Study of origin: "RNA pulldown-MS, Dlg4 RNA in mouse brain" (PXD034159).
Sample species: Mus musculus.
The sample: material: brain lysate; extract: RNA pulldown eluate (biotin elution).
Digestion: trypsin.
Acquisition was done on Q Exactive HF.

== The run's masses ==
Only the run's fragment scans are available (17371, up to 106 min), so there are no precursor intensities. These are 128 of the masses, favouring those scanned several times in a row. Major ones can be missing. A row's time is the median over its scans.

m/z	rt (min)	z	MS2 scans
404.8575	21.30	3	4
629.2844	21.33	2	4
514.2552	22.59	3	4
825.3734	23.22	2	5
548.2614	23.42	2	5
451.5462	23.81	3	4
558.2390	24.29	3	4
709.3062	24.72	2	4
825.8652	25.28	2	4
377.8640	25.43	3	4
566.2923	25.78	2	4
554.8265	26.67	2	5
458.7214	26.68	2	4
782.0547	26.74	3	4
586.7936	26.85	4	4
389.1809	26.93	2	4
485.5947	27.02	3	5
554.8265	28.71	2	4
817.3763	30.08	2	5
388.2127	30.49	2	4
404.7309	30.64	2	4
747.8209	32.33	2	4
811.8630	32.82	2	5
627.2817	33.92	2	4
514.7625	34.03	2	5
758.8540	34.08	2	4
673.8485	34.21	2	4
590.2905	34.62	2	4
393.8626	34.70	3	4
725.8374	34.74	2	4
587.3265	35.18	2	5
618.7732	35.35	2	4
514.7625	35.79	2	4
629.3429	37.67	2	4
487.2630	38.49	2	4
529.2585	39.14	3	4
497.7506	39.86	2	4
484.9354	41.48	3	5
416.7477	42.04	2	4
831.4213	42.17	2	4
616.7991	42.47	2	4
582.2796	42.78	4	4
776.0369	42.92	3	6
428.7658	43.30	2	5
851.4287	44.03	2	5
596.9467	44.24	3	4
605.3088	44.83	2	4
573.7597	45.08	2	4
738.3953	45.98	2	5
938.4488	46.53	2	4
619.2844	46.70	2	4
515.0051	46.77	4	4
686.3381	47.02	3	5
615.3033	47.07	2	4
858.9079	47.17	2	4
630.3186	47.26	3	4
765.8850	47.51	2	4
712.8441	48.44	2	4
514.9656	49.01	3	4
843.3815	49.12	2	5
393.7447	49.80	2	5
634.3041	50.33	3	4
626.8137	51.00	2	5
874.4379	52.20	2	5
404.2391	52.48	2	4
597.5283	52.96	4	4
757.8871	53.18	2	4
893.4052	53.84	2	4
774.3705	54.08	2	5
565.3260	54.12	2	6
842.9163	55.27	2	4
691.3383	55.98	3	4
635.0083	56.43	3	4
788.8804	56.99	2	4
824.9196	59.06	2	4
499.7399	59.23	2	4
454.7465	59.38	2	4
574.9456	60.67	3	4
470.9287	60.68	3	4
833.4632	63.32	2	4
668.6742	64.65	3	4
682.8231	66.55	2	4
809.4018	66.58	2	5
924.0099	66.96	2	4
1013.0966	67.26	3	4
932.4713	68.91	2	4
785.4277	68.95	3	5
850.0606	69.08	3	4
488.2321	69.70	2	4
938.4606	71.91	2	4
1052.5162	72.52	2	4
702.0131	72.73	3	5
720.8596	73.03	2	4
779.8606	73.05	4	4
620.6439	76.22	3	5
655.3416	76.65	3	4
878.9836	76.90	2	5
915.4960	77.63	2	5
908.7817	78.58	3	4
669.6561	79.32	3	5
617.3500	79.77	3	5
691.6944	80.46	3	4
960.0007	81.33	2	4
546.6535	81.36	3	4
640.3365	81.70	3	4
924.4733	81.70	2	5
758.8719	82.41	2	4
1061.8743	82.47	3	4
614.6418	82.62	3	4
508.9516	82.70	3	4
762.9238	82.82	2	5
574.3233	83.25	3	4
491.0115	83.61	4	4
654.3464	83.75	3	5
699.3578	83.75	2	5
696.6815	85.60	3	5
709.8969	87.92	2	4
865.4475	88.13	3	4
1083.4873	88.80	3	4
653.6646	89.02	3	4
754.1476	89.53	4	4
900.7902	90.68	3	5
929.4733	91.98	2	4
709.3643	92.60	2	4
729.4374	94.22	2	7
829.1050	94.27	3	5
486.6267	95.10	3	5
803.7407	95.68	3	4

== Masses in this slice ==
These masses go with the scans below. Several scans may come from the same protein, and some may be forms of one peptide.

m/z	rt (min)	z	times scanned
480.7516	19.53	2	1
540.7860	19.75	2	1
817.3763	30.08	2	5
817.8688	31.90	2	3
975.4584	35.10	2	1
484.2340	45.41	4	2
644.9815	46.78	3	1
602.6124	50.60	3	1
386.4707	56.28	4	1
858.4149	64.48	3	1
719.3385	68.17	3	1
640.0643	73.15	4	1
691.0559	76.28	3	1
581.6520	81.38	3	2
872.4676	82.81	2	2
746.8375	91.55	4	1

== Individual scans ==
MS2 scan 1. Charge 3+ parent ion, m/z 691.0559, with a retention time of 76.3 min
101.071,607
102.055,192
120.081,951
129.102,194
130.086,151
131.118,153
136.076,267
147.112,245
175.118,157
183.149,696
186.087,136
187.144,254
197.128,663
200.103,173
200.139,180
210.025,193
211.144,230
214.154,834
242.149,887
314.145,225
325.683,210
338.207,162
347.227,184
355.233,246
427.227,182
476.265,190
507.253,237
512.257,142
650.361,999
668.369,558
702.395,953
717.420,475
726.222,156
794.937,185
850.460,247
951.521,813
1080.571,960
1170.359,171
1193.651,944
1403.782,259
Best match: QLLQANPILESFGNAKTVK [0.99]
Peaks accounted for: 101.071 [a1], 102.055 [imm E], 120.081 [imm F], 129.102 [y1-18], 130.086 [y1-17], 147.112 [y1], 183.149 [int. PI-28], 186.087 [int. AN], 200.103 [int. QA], 200.139 [int. AK], 211.144 [int. PI], 214.154 [a2], 242.149 [b2], 314.145 [int. QAN], 338.207 [b3-17], 347.227 [y3], 355.233 [b3], 427.227 [int. LQAN], 476.265 [y9(2+)], 650.361 [b6-18], 668.369 [b6], 702.395 [y13(2+)], 717.420 [y7], 794.937 [y15(2+)], 951.521 [y9], 1080.571 [y10], 1193.651 [y11], 1403.782 [y13]

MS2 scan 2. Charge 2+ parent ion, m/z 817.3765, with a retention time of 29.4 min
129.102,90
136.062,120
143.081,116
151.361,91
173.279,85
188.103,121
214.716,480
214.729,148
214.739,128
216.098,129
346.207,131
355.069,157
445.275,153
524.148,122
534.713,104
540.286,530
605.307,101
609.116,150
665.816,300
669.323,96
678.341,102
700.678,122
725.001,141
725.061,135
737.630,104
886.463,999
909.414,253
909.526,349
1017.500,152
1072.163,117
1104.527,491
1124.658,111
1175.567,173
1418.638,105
Best match: NTDQASMPENTVAQK [0.99]
Peaks accounted for: 129.102 [y1-18], 188.103 [a2], 216.098 [b2], 346.207 [y3], 445.275 [y4], 886.463 [y8], 1017.500 [y9], 1104.527 [y10], 1175.567 [y11], 1418.638 [y13]

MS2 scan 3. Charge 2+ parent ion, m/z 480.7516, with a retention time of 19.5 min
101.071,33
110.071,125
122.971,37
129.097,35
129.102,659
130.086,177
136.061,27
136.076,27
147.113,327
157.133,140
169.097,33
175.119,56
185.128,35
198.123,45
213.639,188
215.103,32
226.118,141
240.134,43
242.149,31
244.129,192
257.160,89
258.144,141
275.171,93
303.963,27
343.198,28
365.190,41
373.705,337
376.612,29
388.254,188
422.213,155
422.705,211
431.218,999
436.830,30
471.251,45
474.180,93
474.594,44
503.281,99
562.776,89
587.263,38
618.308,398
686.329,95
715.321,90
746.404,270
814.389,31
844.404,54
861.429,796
Best match: VN[+0.9840]KDDIQK [0.99]
Peaks accounted for: 101.071 [imm Q], 129.102 [y1-18], 130.086 [y1-17], 147.113 [y1], 215.103 [b2], 242.149 [int. IQ], 244.129 [int. N[+0.9840]K], 257.160 [y2-18], 258.144 [y2-17], 275.171 [y2], 343.198 [b3], 365.190 [y6-17(2+)], 373.705 [y6(2+)], 388.254 [y3], 422.213 [y7-18(2+)], 422.705 [y7-17(2+)], 431.218 [y7(2+)], 474.180 [int. N[+0.9840]KDD], 503.281 [y4], 618.308 [y5], 686.329 [b6], 746.404 [y6], 814.389 [b7], 844.404 [y7-17], 861.429 [y7]

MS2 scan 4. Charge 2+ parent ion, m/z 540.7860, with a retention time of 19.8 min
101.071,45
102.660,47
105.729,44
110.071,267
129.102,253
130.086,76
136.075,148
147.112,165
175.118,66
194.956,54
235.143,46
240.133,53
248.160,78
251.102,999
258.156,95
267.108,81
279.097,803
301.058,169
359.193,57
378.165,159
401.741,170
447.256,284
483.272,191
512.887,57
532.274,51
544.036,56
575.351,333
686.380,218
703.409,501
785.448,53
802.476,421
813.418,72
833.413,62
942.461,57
Best match: DYVQKAQTK [0.99]
Peaks accounted for: 101.071 [imm Q], 129.102 [y1-18], 130.086 [y1-17], 136.075 [imm Y], 147.112 [y1], 248.160 [y2], 251.102 [a2], 279.097 [b2], 359.193 [y3-17], 378.165 [b3], 401.741 [y7(2+)], 447.256 [y4], 483.272 [y8(2+)], 532.274 [precursor-17(2+)], 575.351 [y5], 686.380 [y6-17], 703.409 [y6], 785.448 [y7-17], 802.476 [y7], 833.413 [b7]

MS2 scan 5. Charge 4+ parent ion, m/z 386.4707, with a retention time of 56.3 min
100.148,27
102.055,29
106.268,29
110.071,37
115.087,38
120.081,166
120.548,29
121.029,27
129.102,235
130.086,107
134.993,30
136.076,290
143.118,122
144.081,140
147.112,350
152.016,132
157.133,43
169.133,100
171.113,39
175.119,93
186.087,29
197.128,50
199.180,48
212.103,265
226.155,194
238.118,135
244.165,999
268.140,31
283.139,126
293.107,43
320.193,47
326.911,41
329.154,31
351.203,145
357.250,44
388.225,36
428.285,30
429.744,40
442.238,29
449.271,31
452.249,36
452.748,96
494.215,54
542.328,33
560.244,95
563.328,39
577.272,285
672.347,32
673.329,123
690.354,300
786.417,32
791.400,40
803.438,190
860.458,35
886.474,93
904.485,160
Best match: QRYEILTPNAIPK [0.99]
Peaks accounted for: 102.055 [imm E], 129.102 [y1-18], 130.086 [y1-17], 136.076 [imm Y], 147.112 [y1], 186.087 [int. NA], 212.103 [int. PN], 226.155 [y2-18], 244.165 [y2], 268.140 [b2-17], 283.139 [int. PNA], 320.193 [y6(2+)], 357.250 [y3], 428.285 [y4], 452.748 [b7(2+)], 542.328 [y5], 560.244 [b4-17], 577.272 [b4], 672.347 [b5-18], 673.329 [b5-17], 690.354 [b5], 786.417 [b6-17], 803.438 [b6], 886.474 [b7-18], 904.485 [b7]

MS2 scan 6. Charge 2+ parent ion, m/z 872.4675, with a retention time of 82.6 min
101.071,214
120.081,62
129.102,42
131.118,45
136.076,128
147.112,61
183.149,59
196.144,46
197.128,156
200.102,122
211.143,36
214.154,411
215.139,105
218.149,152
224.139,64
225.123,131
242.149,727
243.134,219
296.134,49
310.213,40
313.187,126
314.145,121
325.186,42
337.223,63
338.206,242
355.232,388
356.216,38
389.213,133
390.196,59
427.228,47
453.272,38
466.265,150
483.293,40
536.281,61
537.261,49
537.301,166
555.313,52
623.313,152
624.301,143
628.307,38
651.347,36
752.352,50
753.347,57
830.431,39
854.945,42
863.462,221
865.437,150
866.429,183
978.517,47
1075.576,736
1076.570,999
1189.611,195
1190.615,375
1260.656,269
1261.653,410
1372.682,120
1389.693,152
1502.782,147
Compared with scan 1, this peptide measures about 327.23 Da lighter. The peaks in common include that scan's b2, b3 and y1.
Best match: QLLQAN[+0.9840]PILESFGNAK [0.60]; alternatively QLLQ[+0.9840]ANPILESFGNAK [0.10]
The doubt is over which residue is modified.
Peaks accounted for, taking the likeliest candidate: 101.071 [a1], 120.081 [imm F], 129.102 [y1-18], 147.112 [y1], 183.149 [int. PI-28], 200.102 [int. QA], 211.143 [int. PI], 214.154 [a2], 215.139 [int. LE-28], 218.149 [y2], 224.139 [b2-18], 225.123 [b2-17], 242.149 [b2], 243.134 [int. LE], 313.187 [int. LQA], 337.223 [b3-18], 338.206 [b3-17], 355.232 [b3], 356.216 [int. ILE], 389.213 [y4], 453.272 [int. PILE], 466.265 [b4-17], 483.293 [b4], 536.281 [y5], 537.301 [b5-17], 623.313 [y6], 651.347 [b6-18], 752.352 [y7], 863.462 [precursor-18(2+)], 865.437 [y8], 978.517 [y9], 1075.576 [y10], 1372.682 [y13-17], 1389.693 [y13], 1502.782 [y14]

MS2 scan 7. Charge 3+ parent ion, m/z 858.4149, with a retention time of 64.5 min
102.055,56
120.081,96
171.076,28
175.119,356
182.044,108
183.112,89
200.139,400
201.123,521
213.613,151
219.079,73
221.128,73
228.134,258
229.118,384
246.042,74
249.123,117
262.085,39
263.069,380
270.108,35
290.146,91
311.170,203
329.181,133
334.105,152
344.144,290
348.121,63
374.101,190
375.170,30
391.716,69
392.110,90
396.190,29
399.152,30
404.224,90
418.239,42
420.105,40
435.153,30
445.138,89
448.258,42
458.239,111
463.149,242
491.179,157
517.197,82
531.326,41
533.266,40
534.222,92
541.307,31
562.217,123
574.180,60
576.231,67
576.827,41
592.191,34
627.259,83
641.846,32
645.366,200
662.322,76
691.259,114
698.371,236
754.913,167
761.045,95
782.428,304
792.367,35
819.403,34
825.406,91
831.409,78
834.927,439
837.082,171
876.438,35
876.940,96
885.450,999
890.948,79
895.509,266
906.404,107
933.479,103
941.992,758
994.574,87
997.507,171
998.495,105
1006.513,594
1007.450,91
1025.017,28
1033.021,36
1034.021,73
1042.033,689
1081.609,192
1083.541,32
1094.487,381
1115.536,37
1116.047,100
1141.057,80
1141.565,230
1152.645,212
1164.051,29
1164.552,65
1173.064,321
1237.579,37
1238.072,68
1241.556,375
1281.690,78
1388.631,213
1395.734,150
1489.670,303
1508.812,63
Best match: VEDM[+15.9949]AELTC[+57.0215]LNEASVLHNLKDR [0.99]
Peaks accounted for: 102.055 [imm E], 175.119 [y1], 201.123 [a2], 219.079 [int. M[+15.9949]A], 229.118 [b2], 262.085 [int. TC[+57.0215]], 263.069 [int. DM[+15.9949]], 290.146 [y2], 334.105 [int. DM[+15.9949]A], 344.144 [b3], 348.121 [int. M[+15.9949]AE], 374.101 [int. EDM[+15.9949]-18], 375.170 [int. LTC[+57.0215]], 391.716 [y6(2+)], 392.110 [int. EDM[+15.9949]], 418.239 [y3], 448.258 [y7(2+)], 463.149 [int. EDM[+15.9949]A], 491.179 [b4], 531.326 [y4], 534.222 [a5], 541.307 [y9(2+)], 562.217 [b5], 576.827 [y10(2+)], 627.259 [b6-64], 645.366 [y5], 691.259 [b6], 698.371 [y12(2+)], 754.913 [y13(2+)], 782.428 [y6], 834.927 [y14(2+)], 837.082 [precursor-64(3+)], 876.438 [y15-18(2+)], 876.940 [y15-17(2+)], 885.450 [y15(2+)], 895.509 [y7], 933.479 [y16-17(2+)], 941.992 [y16(2+)], 994.574 [y8], 997.507 [y17-18(2+)], 1006.513 [y17(2+)], 1033.021 [y18-18(2+)], 1042.033 [y18(2+)], 1081.609 [y9], 1141.057 [y20-64(2+)], 1152.645 [y10], 1164.051 [y20-18(2+)], 1164.552 [y20-17(2+)], 1173.064 [y20(2+)], 1237.579 [y21(2+)], 1238.072 [y21(2+) M+1], 1281.690 [y11], 1395.734 [y12], 1508.812 [y13]
Probably co-isolated: NITFFSTNC[+57.0215]VEGTAR, charge 2, m/z 858.90; its peaks: 228.134 [b2], 329.181 [b3], 404.224 [y4], 533.266 [y5], 792.367 [y7], 906.404 [y8], 1007.450 [y9], 1094.487 [y10], 1241.556 [y11], 1388.631 [y12], 1489.670 [y13]

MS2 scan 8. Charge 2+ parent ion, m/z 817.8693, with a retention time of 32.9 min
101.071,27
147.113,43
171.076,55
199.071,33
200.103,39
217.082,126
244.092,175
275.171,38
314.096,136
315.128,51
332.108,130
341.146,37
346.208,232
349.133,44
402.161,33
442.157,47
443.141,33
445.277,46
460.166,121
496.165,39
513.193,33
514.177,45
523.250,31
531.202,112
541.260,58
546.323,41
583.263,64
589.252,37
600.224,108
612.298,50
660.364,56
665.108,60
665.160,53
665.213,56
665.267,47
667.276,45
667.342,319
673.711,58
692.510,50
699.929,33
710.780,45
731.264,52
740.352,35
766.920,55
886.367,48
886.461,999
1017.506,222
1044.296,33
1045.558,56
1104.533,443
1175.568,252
Relative to scan 2, this peptide measures about 0.99 Da heavier. Recurring here: that scan's y3, y4, y8, y9, y10 and y11. Shifted by that mass: that scan's b2 to 217.082.
Best match: N[+0.9840]TDQASMPENTVAQK [0.98]
Peaks accounted for: 101.071 [imm Q], 147.113 [y1], 199.071 [b2-18], 200.103 [int. QA], 217.082 [b2], 244.092 [int. DQ], 275.171 [y2], 314.096 [b3-18], 315.128 [int. DQA], 332.108 [b3], 341.146 [int. PEN], 346.208 [y3], 402.161 [int. DQAS], 442.157 [b4-18], 443.141 [b4-17], 445.277 [y4], 460.166 [b4], 513.193 [b5-18], 514.177 [b5-17], 531.202 [b5], 541.260 [int. PENTV], 546.323 [y5], 600.224 [b6-18], 612.298 [int. PENTVA], 660.364 [y6], 731.264 [b7-18], 886.461 [y8], 1017.506 [y9], 1104.533 [y10], 1175.568 [y11]

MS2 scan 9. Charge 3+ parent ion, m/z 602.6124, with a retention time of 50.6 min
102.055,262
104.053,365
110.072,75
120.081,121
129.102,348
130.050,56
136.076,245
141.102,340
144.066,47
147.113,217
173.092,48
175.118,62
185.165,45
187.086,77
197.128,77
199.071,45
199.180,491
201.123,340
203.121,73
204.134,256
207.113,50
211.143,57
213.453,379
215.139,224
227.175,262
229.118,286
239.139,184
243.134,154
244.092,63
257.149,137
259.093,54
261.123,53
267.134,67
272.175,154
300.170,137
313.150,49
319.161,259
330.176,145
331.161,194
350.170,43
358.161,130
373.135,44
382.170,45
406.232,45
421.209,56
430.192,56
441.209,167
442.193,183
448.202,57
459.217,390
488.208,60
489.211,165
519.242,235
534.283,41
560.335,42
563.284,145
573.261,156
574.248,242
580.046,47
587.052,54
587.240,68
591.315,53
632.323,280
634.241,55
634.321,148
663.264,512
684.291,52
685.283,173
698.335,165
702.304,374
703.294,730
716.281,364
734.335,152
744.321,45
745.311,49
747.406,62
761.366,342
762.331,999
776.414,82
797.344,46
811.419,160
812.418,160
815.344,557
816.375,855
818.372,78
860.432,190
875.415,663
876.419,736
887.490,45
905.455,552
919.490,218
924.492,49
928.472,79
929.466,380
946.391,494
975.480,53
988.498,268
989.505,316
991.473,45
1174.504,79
Best match: EERGDEVMVELAEN[+0.9840]GK [0.99]
Peaks accounted for: 102.055 [a1], 104.053 [imm M], 129.102 [y1-18], 147.113 [y1], 204.134 [y2], 259.093 [b2], 319.161 [y3], 373.135 [int. AEN[+0.9840]G], 430.192 [y4-18], 448.202 [y4], 519.242 [y5], 587.240 [b5], 632.323 [y6], 716.281 [b6], 761.366 [y7], 797.344 [b7-18], 815.344 [b7], 860.432 [y8], 946.391 [b8], 991.473 [y9], 1174.504 [b10]

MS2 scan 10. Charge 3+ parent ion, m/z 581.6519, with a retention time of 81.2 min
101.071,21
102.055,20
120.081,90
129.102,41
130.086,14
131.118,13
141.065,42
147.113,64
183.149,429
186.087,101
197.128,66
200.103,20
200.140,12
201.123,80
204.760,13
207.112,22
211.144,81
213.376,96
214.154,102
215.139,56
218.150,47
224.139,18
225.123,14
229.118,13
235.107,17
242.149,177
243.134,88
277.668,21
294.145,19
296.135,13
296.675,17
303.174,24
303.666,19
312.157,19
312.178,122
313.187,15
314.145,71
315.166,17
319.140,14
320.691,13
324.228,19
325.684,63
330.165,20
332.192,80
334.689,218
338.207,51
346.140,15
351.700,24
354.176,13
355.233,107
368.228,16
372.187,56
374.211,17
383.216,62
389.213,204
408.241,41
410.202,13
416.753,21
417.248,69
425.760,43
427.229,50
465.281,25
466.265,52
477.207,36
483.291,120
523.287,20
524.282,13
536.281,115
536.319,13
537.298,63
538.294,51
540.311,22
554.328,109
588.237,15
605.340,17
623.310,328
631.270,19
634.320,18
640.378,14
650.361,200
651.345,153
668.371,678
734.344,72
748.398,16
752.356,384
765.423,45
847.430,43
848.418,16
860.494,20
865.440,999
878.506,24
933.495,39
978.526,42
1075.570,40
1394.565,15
Compared with scan 1, the neutral mass is about 328.21 Da lighter. Shared peaks include that scan's b2, b3, b6 and y1. Shifted by that mass, divided by the ion's charge: that scan's y7 to 389.213 (y4 here), y9 to 623.310 (y6 here), y9(2+) to 312.157 (y6(2+) here), y10 to 752.356 (y7 here), y11 to 865.440 (y8 here).
Best match: QLLQANPILESFGNAK [0.99]
Peaks accounted for: 101.071 [a1], 102.055 [imm E], 120.081 [imm F], 129.102 [y1-18], 130.086 [y1-17], 147.113 [y1], 183.149 [int. PI-28], 186.087 [int. AN], 200.103 [int. QA], 200.140 [y2-18], 201.123 [y2-17], 207.112 [int. SF-28], 211.144 [int. PI], 214.154 [a2], 215.139 [int. LE-28], 218.150 [y2], 224.139 [b2-18], 225.123 [b2-17], 235.107 [int. SF], 242.149 [b2], 243.134 [int. LE], 312.157 [y6(2+)], 313.187 [int. LQA], 314.145 [int. QAN], 315.166 [y3-17], 319.140 [int. FGN], 324.228 [int. PIL], 330.165 [int. LES], 332.192 [y3], 338.207 [b3-17], 355.233 [b3], 372.187 [y4-17], 389.213 [y4], 427.229 [int. LQAN], 465.281 [b4-18], 466.265 [b4-17], 483.291 [b4], 536.281 [y5], 536.319 [b5-18], 537.298 [b5-17], 538.294 [y10(2+)], 554.328 [b5], 623.310 [y6], 640.378 [a6], 650.361 [b6-18], 651.345 [b6-17], 668.371 [b6], 734.344 [y7-18], 748.398 [b7-17], 752.356 [y7], 765.423 [b7], 847.430 [y8-18], 848.418 [y8-17], 860.494 [b8-18], 865.440 [y8], 878.506 [b8], 978.526 [y9], 1075.570 [y10]

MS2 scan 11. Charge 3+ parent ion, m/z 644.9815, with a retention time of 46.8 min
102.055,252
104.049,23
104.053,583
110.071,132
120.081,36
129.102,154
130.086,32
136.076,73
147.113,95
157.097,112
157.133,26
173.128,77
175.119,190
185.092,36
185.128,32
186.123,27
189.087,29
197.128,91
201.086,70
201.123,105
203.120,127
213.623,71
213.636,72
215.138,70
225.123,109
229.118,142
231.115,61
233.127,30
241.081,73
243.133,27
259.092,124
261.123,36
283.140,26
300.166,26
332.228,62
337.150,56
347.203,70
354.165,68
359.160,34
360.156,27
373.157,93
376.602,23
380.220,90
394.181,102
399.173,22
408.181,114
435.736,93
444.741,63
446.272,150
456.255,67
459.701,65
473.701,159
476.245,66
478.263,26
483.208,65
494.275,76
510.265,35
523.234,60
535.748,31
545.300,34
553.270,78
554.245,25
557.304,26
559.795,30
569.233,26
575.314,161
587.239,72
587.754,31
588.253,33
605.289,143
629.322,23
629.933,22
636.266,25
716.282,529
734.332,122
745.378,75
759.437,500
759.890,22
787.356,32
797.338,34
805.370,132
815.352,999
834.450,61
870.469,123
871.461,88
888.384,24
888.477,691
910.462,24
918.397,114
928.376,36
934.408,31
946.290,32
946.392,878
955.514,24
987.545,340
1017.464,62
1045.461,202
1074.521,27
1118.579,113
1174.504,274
Compared with scan 9, the neutral mass is about 127.11 Da heavier. Recurring here: that scan's b2, b5, b6, b7, b8, b10 and y1. Moved by the same mass: scan 9's y3 to 446.272 (y4 here), y4 to 575.314 (y5 here), y6 to 759.437 (y7 here), y7 to 888.477 (y8 here), y8 to 987.545 (y9 here).
Best match: EERGDEVMVELAENGKK [0.99]
Peaks accounted for: 102.055 [a1], 104.053 [imm M], 129.102 [y1-18], 130.086 [y1-17], 147.113 [y1], 157.133 [int. LA-28], 185.128 [int. LA], 186.123 [int. GK], 201.086 [int. AE], 201.123 [int. EV-28], 203.120 [int. VM-28], 215.138 [int. EL-28], 225.123 [int. EL-18], 229.118 [int. EV], 231.115 [int. VM], 241.081 [b2-18], 243.133 [int. EL], 259.092 [b2], 300.166 [int. NGK], 332.228 [y3], 360.156 [int. EVM], 380.220 [y7(2+)], 399.173 [b7-18(2+)], 408.181 [b7(2+)], 435.736 [y8-18(2+)], 444.741 [y8(2+)], 446.272 [y4], 473.701 [b8(2+)], 494.275 [y9(2+)], 523.234 [b9(2+)], 557.304 [y5-18], 559.795 [y10(2+)], 569.233 [b5-18], 575.314 [y5], 587.239 [b5], 587.754 [b10(2+)], 588.253 [b10(2+) M+1], 629.322 [y6-17], 716.282 [b6], 759.437 [y7], 787.356 [a7], 797.338 [b7-18], 815.352 [b7], 870.469 [y8-18], 871.461 [y8-17], 888.477 [y8], 918.397 [a8], 928.376 [b8-18], 946.392 [b8], 987.545 [y9], 1017.464 [a9], 1045.461 [b9], 1118.579 [y10], 1174.504 [b10]

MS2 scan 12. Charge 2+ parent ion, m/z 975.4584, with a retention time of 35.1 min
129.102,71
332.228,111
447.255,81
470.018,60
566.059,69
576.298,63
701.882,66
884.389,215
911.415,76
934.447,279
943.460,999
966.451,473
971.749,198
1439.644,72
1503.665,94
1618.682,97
Best match: EERGDEVM[+15.9949]VELAEN[+0.9840]GKK [0.60]
Peaks accounted for: 129.102 [y1-18], 332.228 [y3], 447.255 [y4], 576.298 [y5], 943.460 [precursor-64(2+)], 966.451 [precursor-18(2+)], 1503.665 [b13], 1618.682 [b14]

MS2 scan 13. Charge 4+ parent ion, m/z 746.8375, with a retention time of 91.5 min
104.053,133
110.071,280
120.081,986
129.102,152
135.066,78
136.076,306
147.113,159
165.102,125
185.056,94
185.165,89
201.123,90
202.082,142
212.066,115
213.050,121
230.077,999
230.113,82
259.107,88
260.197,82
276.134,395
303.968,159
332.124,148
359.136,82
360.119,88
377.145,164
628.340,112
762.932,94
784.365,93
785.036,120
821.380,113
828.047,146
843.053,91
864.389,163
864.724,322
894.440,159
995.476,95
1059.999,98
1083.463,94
Best match: DNFQETMEAMHIM[+15.9949]GFSHEEILSMLK [0.55]; alternatively DNFQETMEAMHIMGFSHEEILSM[+15.9949]LK [0.30]; alternatively DNFQETMEAM[+15.9949]HIMGFSHEEILSMLK [0.05]
The doubt is over which residue is modified.
Peaks accounted for, taking the likeliest candidate: 104.053 [imm M], 110.071 [imm H], 120.081 [imm F], 129.102 [y1-18], 147.113 [y1], 201.123 [int. LS], 202.082 [a2], 212.066 [b2-18], 213.050 [b2-17], 230.077 [b2], 260.197 [y2], 276.134 [int. FQ], 332.124 [int. MEA], 359.136 [b3-18], 360.119 [b3-17], 377.145 [b3], 784.365 [y20(3+)], 894.440 [y15(2+)], 995.476 [y17(2+)], 1059.999 [y18(2+)]

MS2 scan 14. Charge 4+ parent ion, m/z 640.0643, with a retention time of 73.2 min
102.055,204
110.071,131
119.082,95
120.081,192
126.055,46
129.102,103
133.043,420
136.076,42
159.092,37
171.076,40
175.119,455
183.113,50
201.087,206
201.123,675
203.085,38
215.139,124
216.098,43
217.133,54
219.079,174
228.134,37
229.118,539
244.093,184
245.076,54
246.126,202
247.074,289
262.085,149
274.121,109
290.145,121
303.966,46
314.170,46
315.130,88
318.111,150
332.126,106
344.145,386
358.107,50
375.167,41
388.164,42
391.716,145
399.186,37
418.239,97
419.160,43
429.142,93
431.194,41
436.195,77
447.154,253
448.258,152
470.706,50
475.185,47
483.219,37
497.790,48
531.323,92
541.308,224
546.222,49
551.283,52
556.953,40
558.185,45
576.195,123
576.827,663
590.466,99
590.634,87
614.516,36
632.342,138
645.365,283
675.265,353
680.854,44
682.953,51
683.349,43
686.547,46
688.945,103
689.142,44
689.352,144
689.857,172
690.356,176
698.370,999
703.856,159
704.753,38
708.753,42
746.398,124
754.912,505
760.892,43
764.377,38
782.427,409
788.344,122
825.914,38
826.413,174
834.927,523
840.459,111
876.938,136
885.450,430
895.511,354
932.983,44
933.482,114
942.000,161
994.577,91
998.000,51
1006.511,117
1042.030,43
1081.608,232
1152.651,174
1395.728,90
Against scan 7, the neutral mass is about 15.99 Da lighter. Shared peaks include that scan's y12, y12(2+), y13(2+), y14(2+), y15(2+), y16(2+), y17(2+) and y18(2+). Moved by the same mass: that scan's b4 to 475.185, b5 to 546.222, b6 to 675.265.
Best match: VEDMAELTC[+57.0215]LNEASVLHNLKDR [0.99]
Peaks accounted for: 102.055 [imm E], 110.071 [imm H], 133.043 [imm C(cam)], 175.119 [y1], 201.087 [int. AE], 201.123 [a2], 203.085 [int. MA], 215.139 [int. LT], 216.098 [int. NE-28], 219.079 [int. DM-28], 228.134 [int. LN], 229.118 [b2], 244.093 [int. NE], 245.076 [int. ED], 246.126 [int. C[+57.0215]L-28], 247.074 [int. DM], 262.085 [int. TC[+57.0215]], 274.121 [int. C[+57.0215]L], 290.145 [y2], 314.170 [int. AEL], 315.130 [int. NEA], 318.111 [int. DMA], 332.126 [int. MAE], 344.145 [b3], 375.167 [int. LTC[+57.0215]], 388.164 [int. C[+57.0215]LN], 391.716 [y6(2+)], 418.239 [y3], 447.154 [int. EDMA], 448.258 [y7(2+)], 475.185 [b4], 497.790 [y8(2+)], 531.323 [y4], 541.308 [y9(2+)], 546.222 [b5], 556.953 [y14(3+)], 576.827 [y10(2+)], 590.634 [y15(3+)], 632.342 [y11-18(2+)], 645.365 [y5], 675.265 [b6], 689.857 [y12-17(2+)], 690.356 [y12-17(2+) M+1], 698.370 [y12(2+)], 746.398 [y13-17(2+)], 754.912 [y13(2+)], 782.427 [y6], 788.344 [b7], 825.914 [y14-18(2+)], 826.413 [y14-17(2+)], 834.927 [y14(2+)], 876.938 [y15-17(2+)], 885.450 [y15(2+)], 895.511 [y7], 932.983 [y16-18(2+)], 933.482 [y16-17(2+)], 942.000 [y16(2+)], 994.577 [y8], 998.000 [y17-17(2+)], 1006.511 [y17(2+)], 1042.030 [y18(2+)], 1081.608 [y9], 1152.651 [y10], 1395.728 [y12]

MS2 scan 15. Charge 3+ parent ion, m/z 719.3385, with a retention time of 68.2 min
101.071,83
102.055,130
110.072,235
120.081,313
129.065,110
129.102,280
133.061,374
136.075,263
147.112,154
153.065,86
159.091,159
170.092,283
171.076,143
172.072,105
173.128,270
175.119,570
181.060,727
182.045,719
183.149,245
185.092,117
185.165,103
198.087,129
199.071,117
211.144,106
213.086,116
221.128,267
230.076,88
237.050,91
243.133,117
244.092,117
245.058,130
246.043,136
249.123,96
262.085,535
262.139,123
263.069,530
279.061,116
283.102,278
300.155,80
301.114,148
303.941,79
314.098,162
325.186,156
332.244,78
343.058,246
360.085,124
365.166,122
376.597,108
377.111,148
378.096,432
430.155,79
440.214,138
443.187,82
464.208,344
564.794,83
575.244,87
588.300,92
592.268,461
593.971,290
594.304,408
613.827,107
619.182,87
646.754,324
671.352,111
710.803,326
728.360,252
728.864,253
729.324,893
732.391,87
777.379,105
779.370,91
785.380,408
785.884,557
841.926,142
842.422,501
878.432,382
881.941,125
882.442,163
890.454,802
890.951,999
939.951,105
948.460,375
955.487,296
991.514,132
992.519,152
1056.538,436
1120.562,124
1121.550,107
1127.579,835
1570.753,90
Best match: NM[+15.9949]DPLNDNVATLLHQSSDR [0.99]
Peaks accounted for: 101.071 [imm Q], 110.072 [imm H], 175.119 [y1], 198.087 [b2-64], 245.058 [b2-17], 262.085 [b2], 325.186 [int. PLN], 360.085 [b3-17], 365.166 [y6(2+)], 377.111 [b3], 440.214 [int. DPLN], 443.187 [int. NDNV], 464.208 [y4], 575.244 [y5-17], 592.268 [y5], 593.971 [y16(3+)], 594.304 [y16(3+) M+1], 613.827 [y11(2+)], 728.360 [y13(2+)], 728.864 [y13(2+) M+1], 729.324 [y6], 785.380 [y14(2+)], 785.884 [y14(2+) M+1], 841.926 [y15(2+)], 881.941 [y16-17(2+)], 882.442 [y16-17(2+) M+1], 890.454 [y16(2+)], 890.951 [y16(2+) M+1], 955.487 [y8], 1056.538 [y9], 1127.579 [y10]

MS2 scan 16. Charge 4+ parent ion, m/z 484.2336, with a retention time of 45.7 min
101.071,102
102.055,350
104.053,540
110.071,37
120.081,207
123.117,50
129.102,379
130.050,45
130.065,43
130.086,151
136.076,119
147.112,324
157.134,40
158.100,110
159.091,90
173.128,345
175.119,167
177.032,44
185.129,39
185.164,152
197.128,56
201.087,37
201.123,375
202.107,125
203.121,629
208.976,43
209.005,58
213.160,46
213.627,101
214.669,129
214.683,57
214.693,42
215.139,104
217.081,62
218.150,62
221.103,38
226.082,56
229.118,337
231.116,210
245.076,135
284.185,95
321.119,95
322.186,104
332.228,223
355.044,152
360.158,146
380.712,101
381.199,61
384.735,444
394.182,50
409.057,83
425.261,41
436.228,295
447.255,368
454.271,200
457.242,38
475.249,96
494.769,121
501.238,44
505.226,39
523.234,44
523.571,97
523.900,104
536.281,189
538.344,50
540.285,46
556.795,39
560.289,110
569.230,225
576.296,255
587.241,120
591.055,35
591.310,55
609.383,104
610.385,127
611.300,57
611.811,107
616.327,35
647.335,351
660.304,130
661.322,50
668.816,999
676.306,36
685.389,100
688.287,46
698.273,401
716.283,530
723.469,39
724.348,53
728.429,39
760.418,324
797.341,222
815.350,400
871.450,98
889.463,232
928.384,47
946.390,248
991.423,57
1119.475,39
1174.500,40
Compared with scan 11, this peptide measures about 0.98 Da heavier. The peaks in common include that scan's b5, b6, b7, b8, b9(2+), b10, y1 and y3. Moved by the same mass, divided by the ion's charge: that scan's y4 to 447.255, y5 to 576.296, y7 to 760.418, y7(2+) to 380.712, y8 to 889.463.
Best match: EERGDEVMVELAEN[+0.9840]GKK [0.99]
Peaks accounted for: 102.055 [a1], 104.053 [imm M], 129.102 [y1-18], 130.086 [y1-17], 147.112 [y1], 157.134 [int. LA-28], 185.129 [int. LA], 201.087 [int. AE], 201.123 [int. EV-28], 203.121 [int. VM-28], 217.081 [int. DE-28], 229.118 [int. EV], 231.116 [int. VM], 245.076 [int. DE], 332.228 [y3], 360.158 [int. EVM], 380.712 [y7(2+)], 436.228 [y8-18(2+)], 447.255 [y4], 494.769 [y9(2+)], 523.234 [b9(2+)], 560.289 [y10(2+)], 569.230 [b5-18], 576.296 [y5], 587.241 [b5], 647.335 [y6], 688.287 [a6], 698.273 [b6-18], 716.283 [b6], 760.418 [y7], 797.341 [b7-18], 815.350 [b7], 871.450 [y8-18], 889.463 [y8], 928.384 [b8-18], 946.390 [b8], 1174.500 [b10]

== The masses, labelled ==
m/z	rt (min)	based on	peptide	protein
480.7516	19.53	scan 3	VN[+0.9840]KDDIQK	Myh10 (or a close relative)
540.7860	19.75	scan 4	DYVQKAQTK	Myh10 (or a close relative)
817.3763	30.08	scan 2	NTDQASMPENTVAQK	Myh10
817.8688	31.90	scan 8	N[+0.9840]TDQASMPENTVAQK	Myh10
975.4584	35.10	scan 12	EERGDEVM[+15.9949]VELAEN[+0.9840]GKK (uncertain)	Myh10, if the peptide is right
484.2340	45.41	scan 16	EERGDEVMVELAEN[+0.9840]GKK	Myh10
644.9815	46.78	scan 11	EERGDEVMVELAENGKK	Myh10
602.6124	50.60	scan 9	EERGDEVMVELAEN[+0.9840]GK	Myh10
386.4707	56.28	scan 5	QRYEILTPNAIPK	Myh10 (or a close relative)
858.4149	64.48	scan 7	VEDM[+15.9949]AELTC[+57.0215]LNEASVLHNLKDR	Myh10
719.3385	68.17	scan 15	NM[+15.9949]DPLNDNVATLLHQSSDR	Myh10
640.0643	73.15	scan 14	VEDMAELTC[+57.0215]LNEASVLHNLKDR	Myh10
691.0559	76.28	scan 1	QLLQANPILESFGNAKTVK	Myh10
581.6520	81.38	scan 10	QLLQANPILESFGNAK	Myh10
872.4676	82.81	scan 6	QLLQAN[+0.9840]PILESFGNAK (uncertain)	Myh10, if the peptide is right
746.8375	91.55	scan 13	DNFQETMEAMHIM[+15.9949]GFSHEEILSMLK (site uncertain)	Myh10

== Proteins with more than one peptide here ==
- Scans 1, 2, 3, 4, 5, 7, 8, 9, 10, 11, 13, 14, 15 and 16: 11 peptides of Myosin-10 (Myh10, Q61879). These scans cover residues 52-68, 71-78, 87-108, 217-235, 324-348, 366-380, 406-414, 595-613 and 726-738 of its 1976 residues. 3 of the peptides could also come from a close relative. Scans 6 and 12 may belong here too.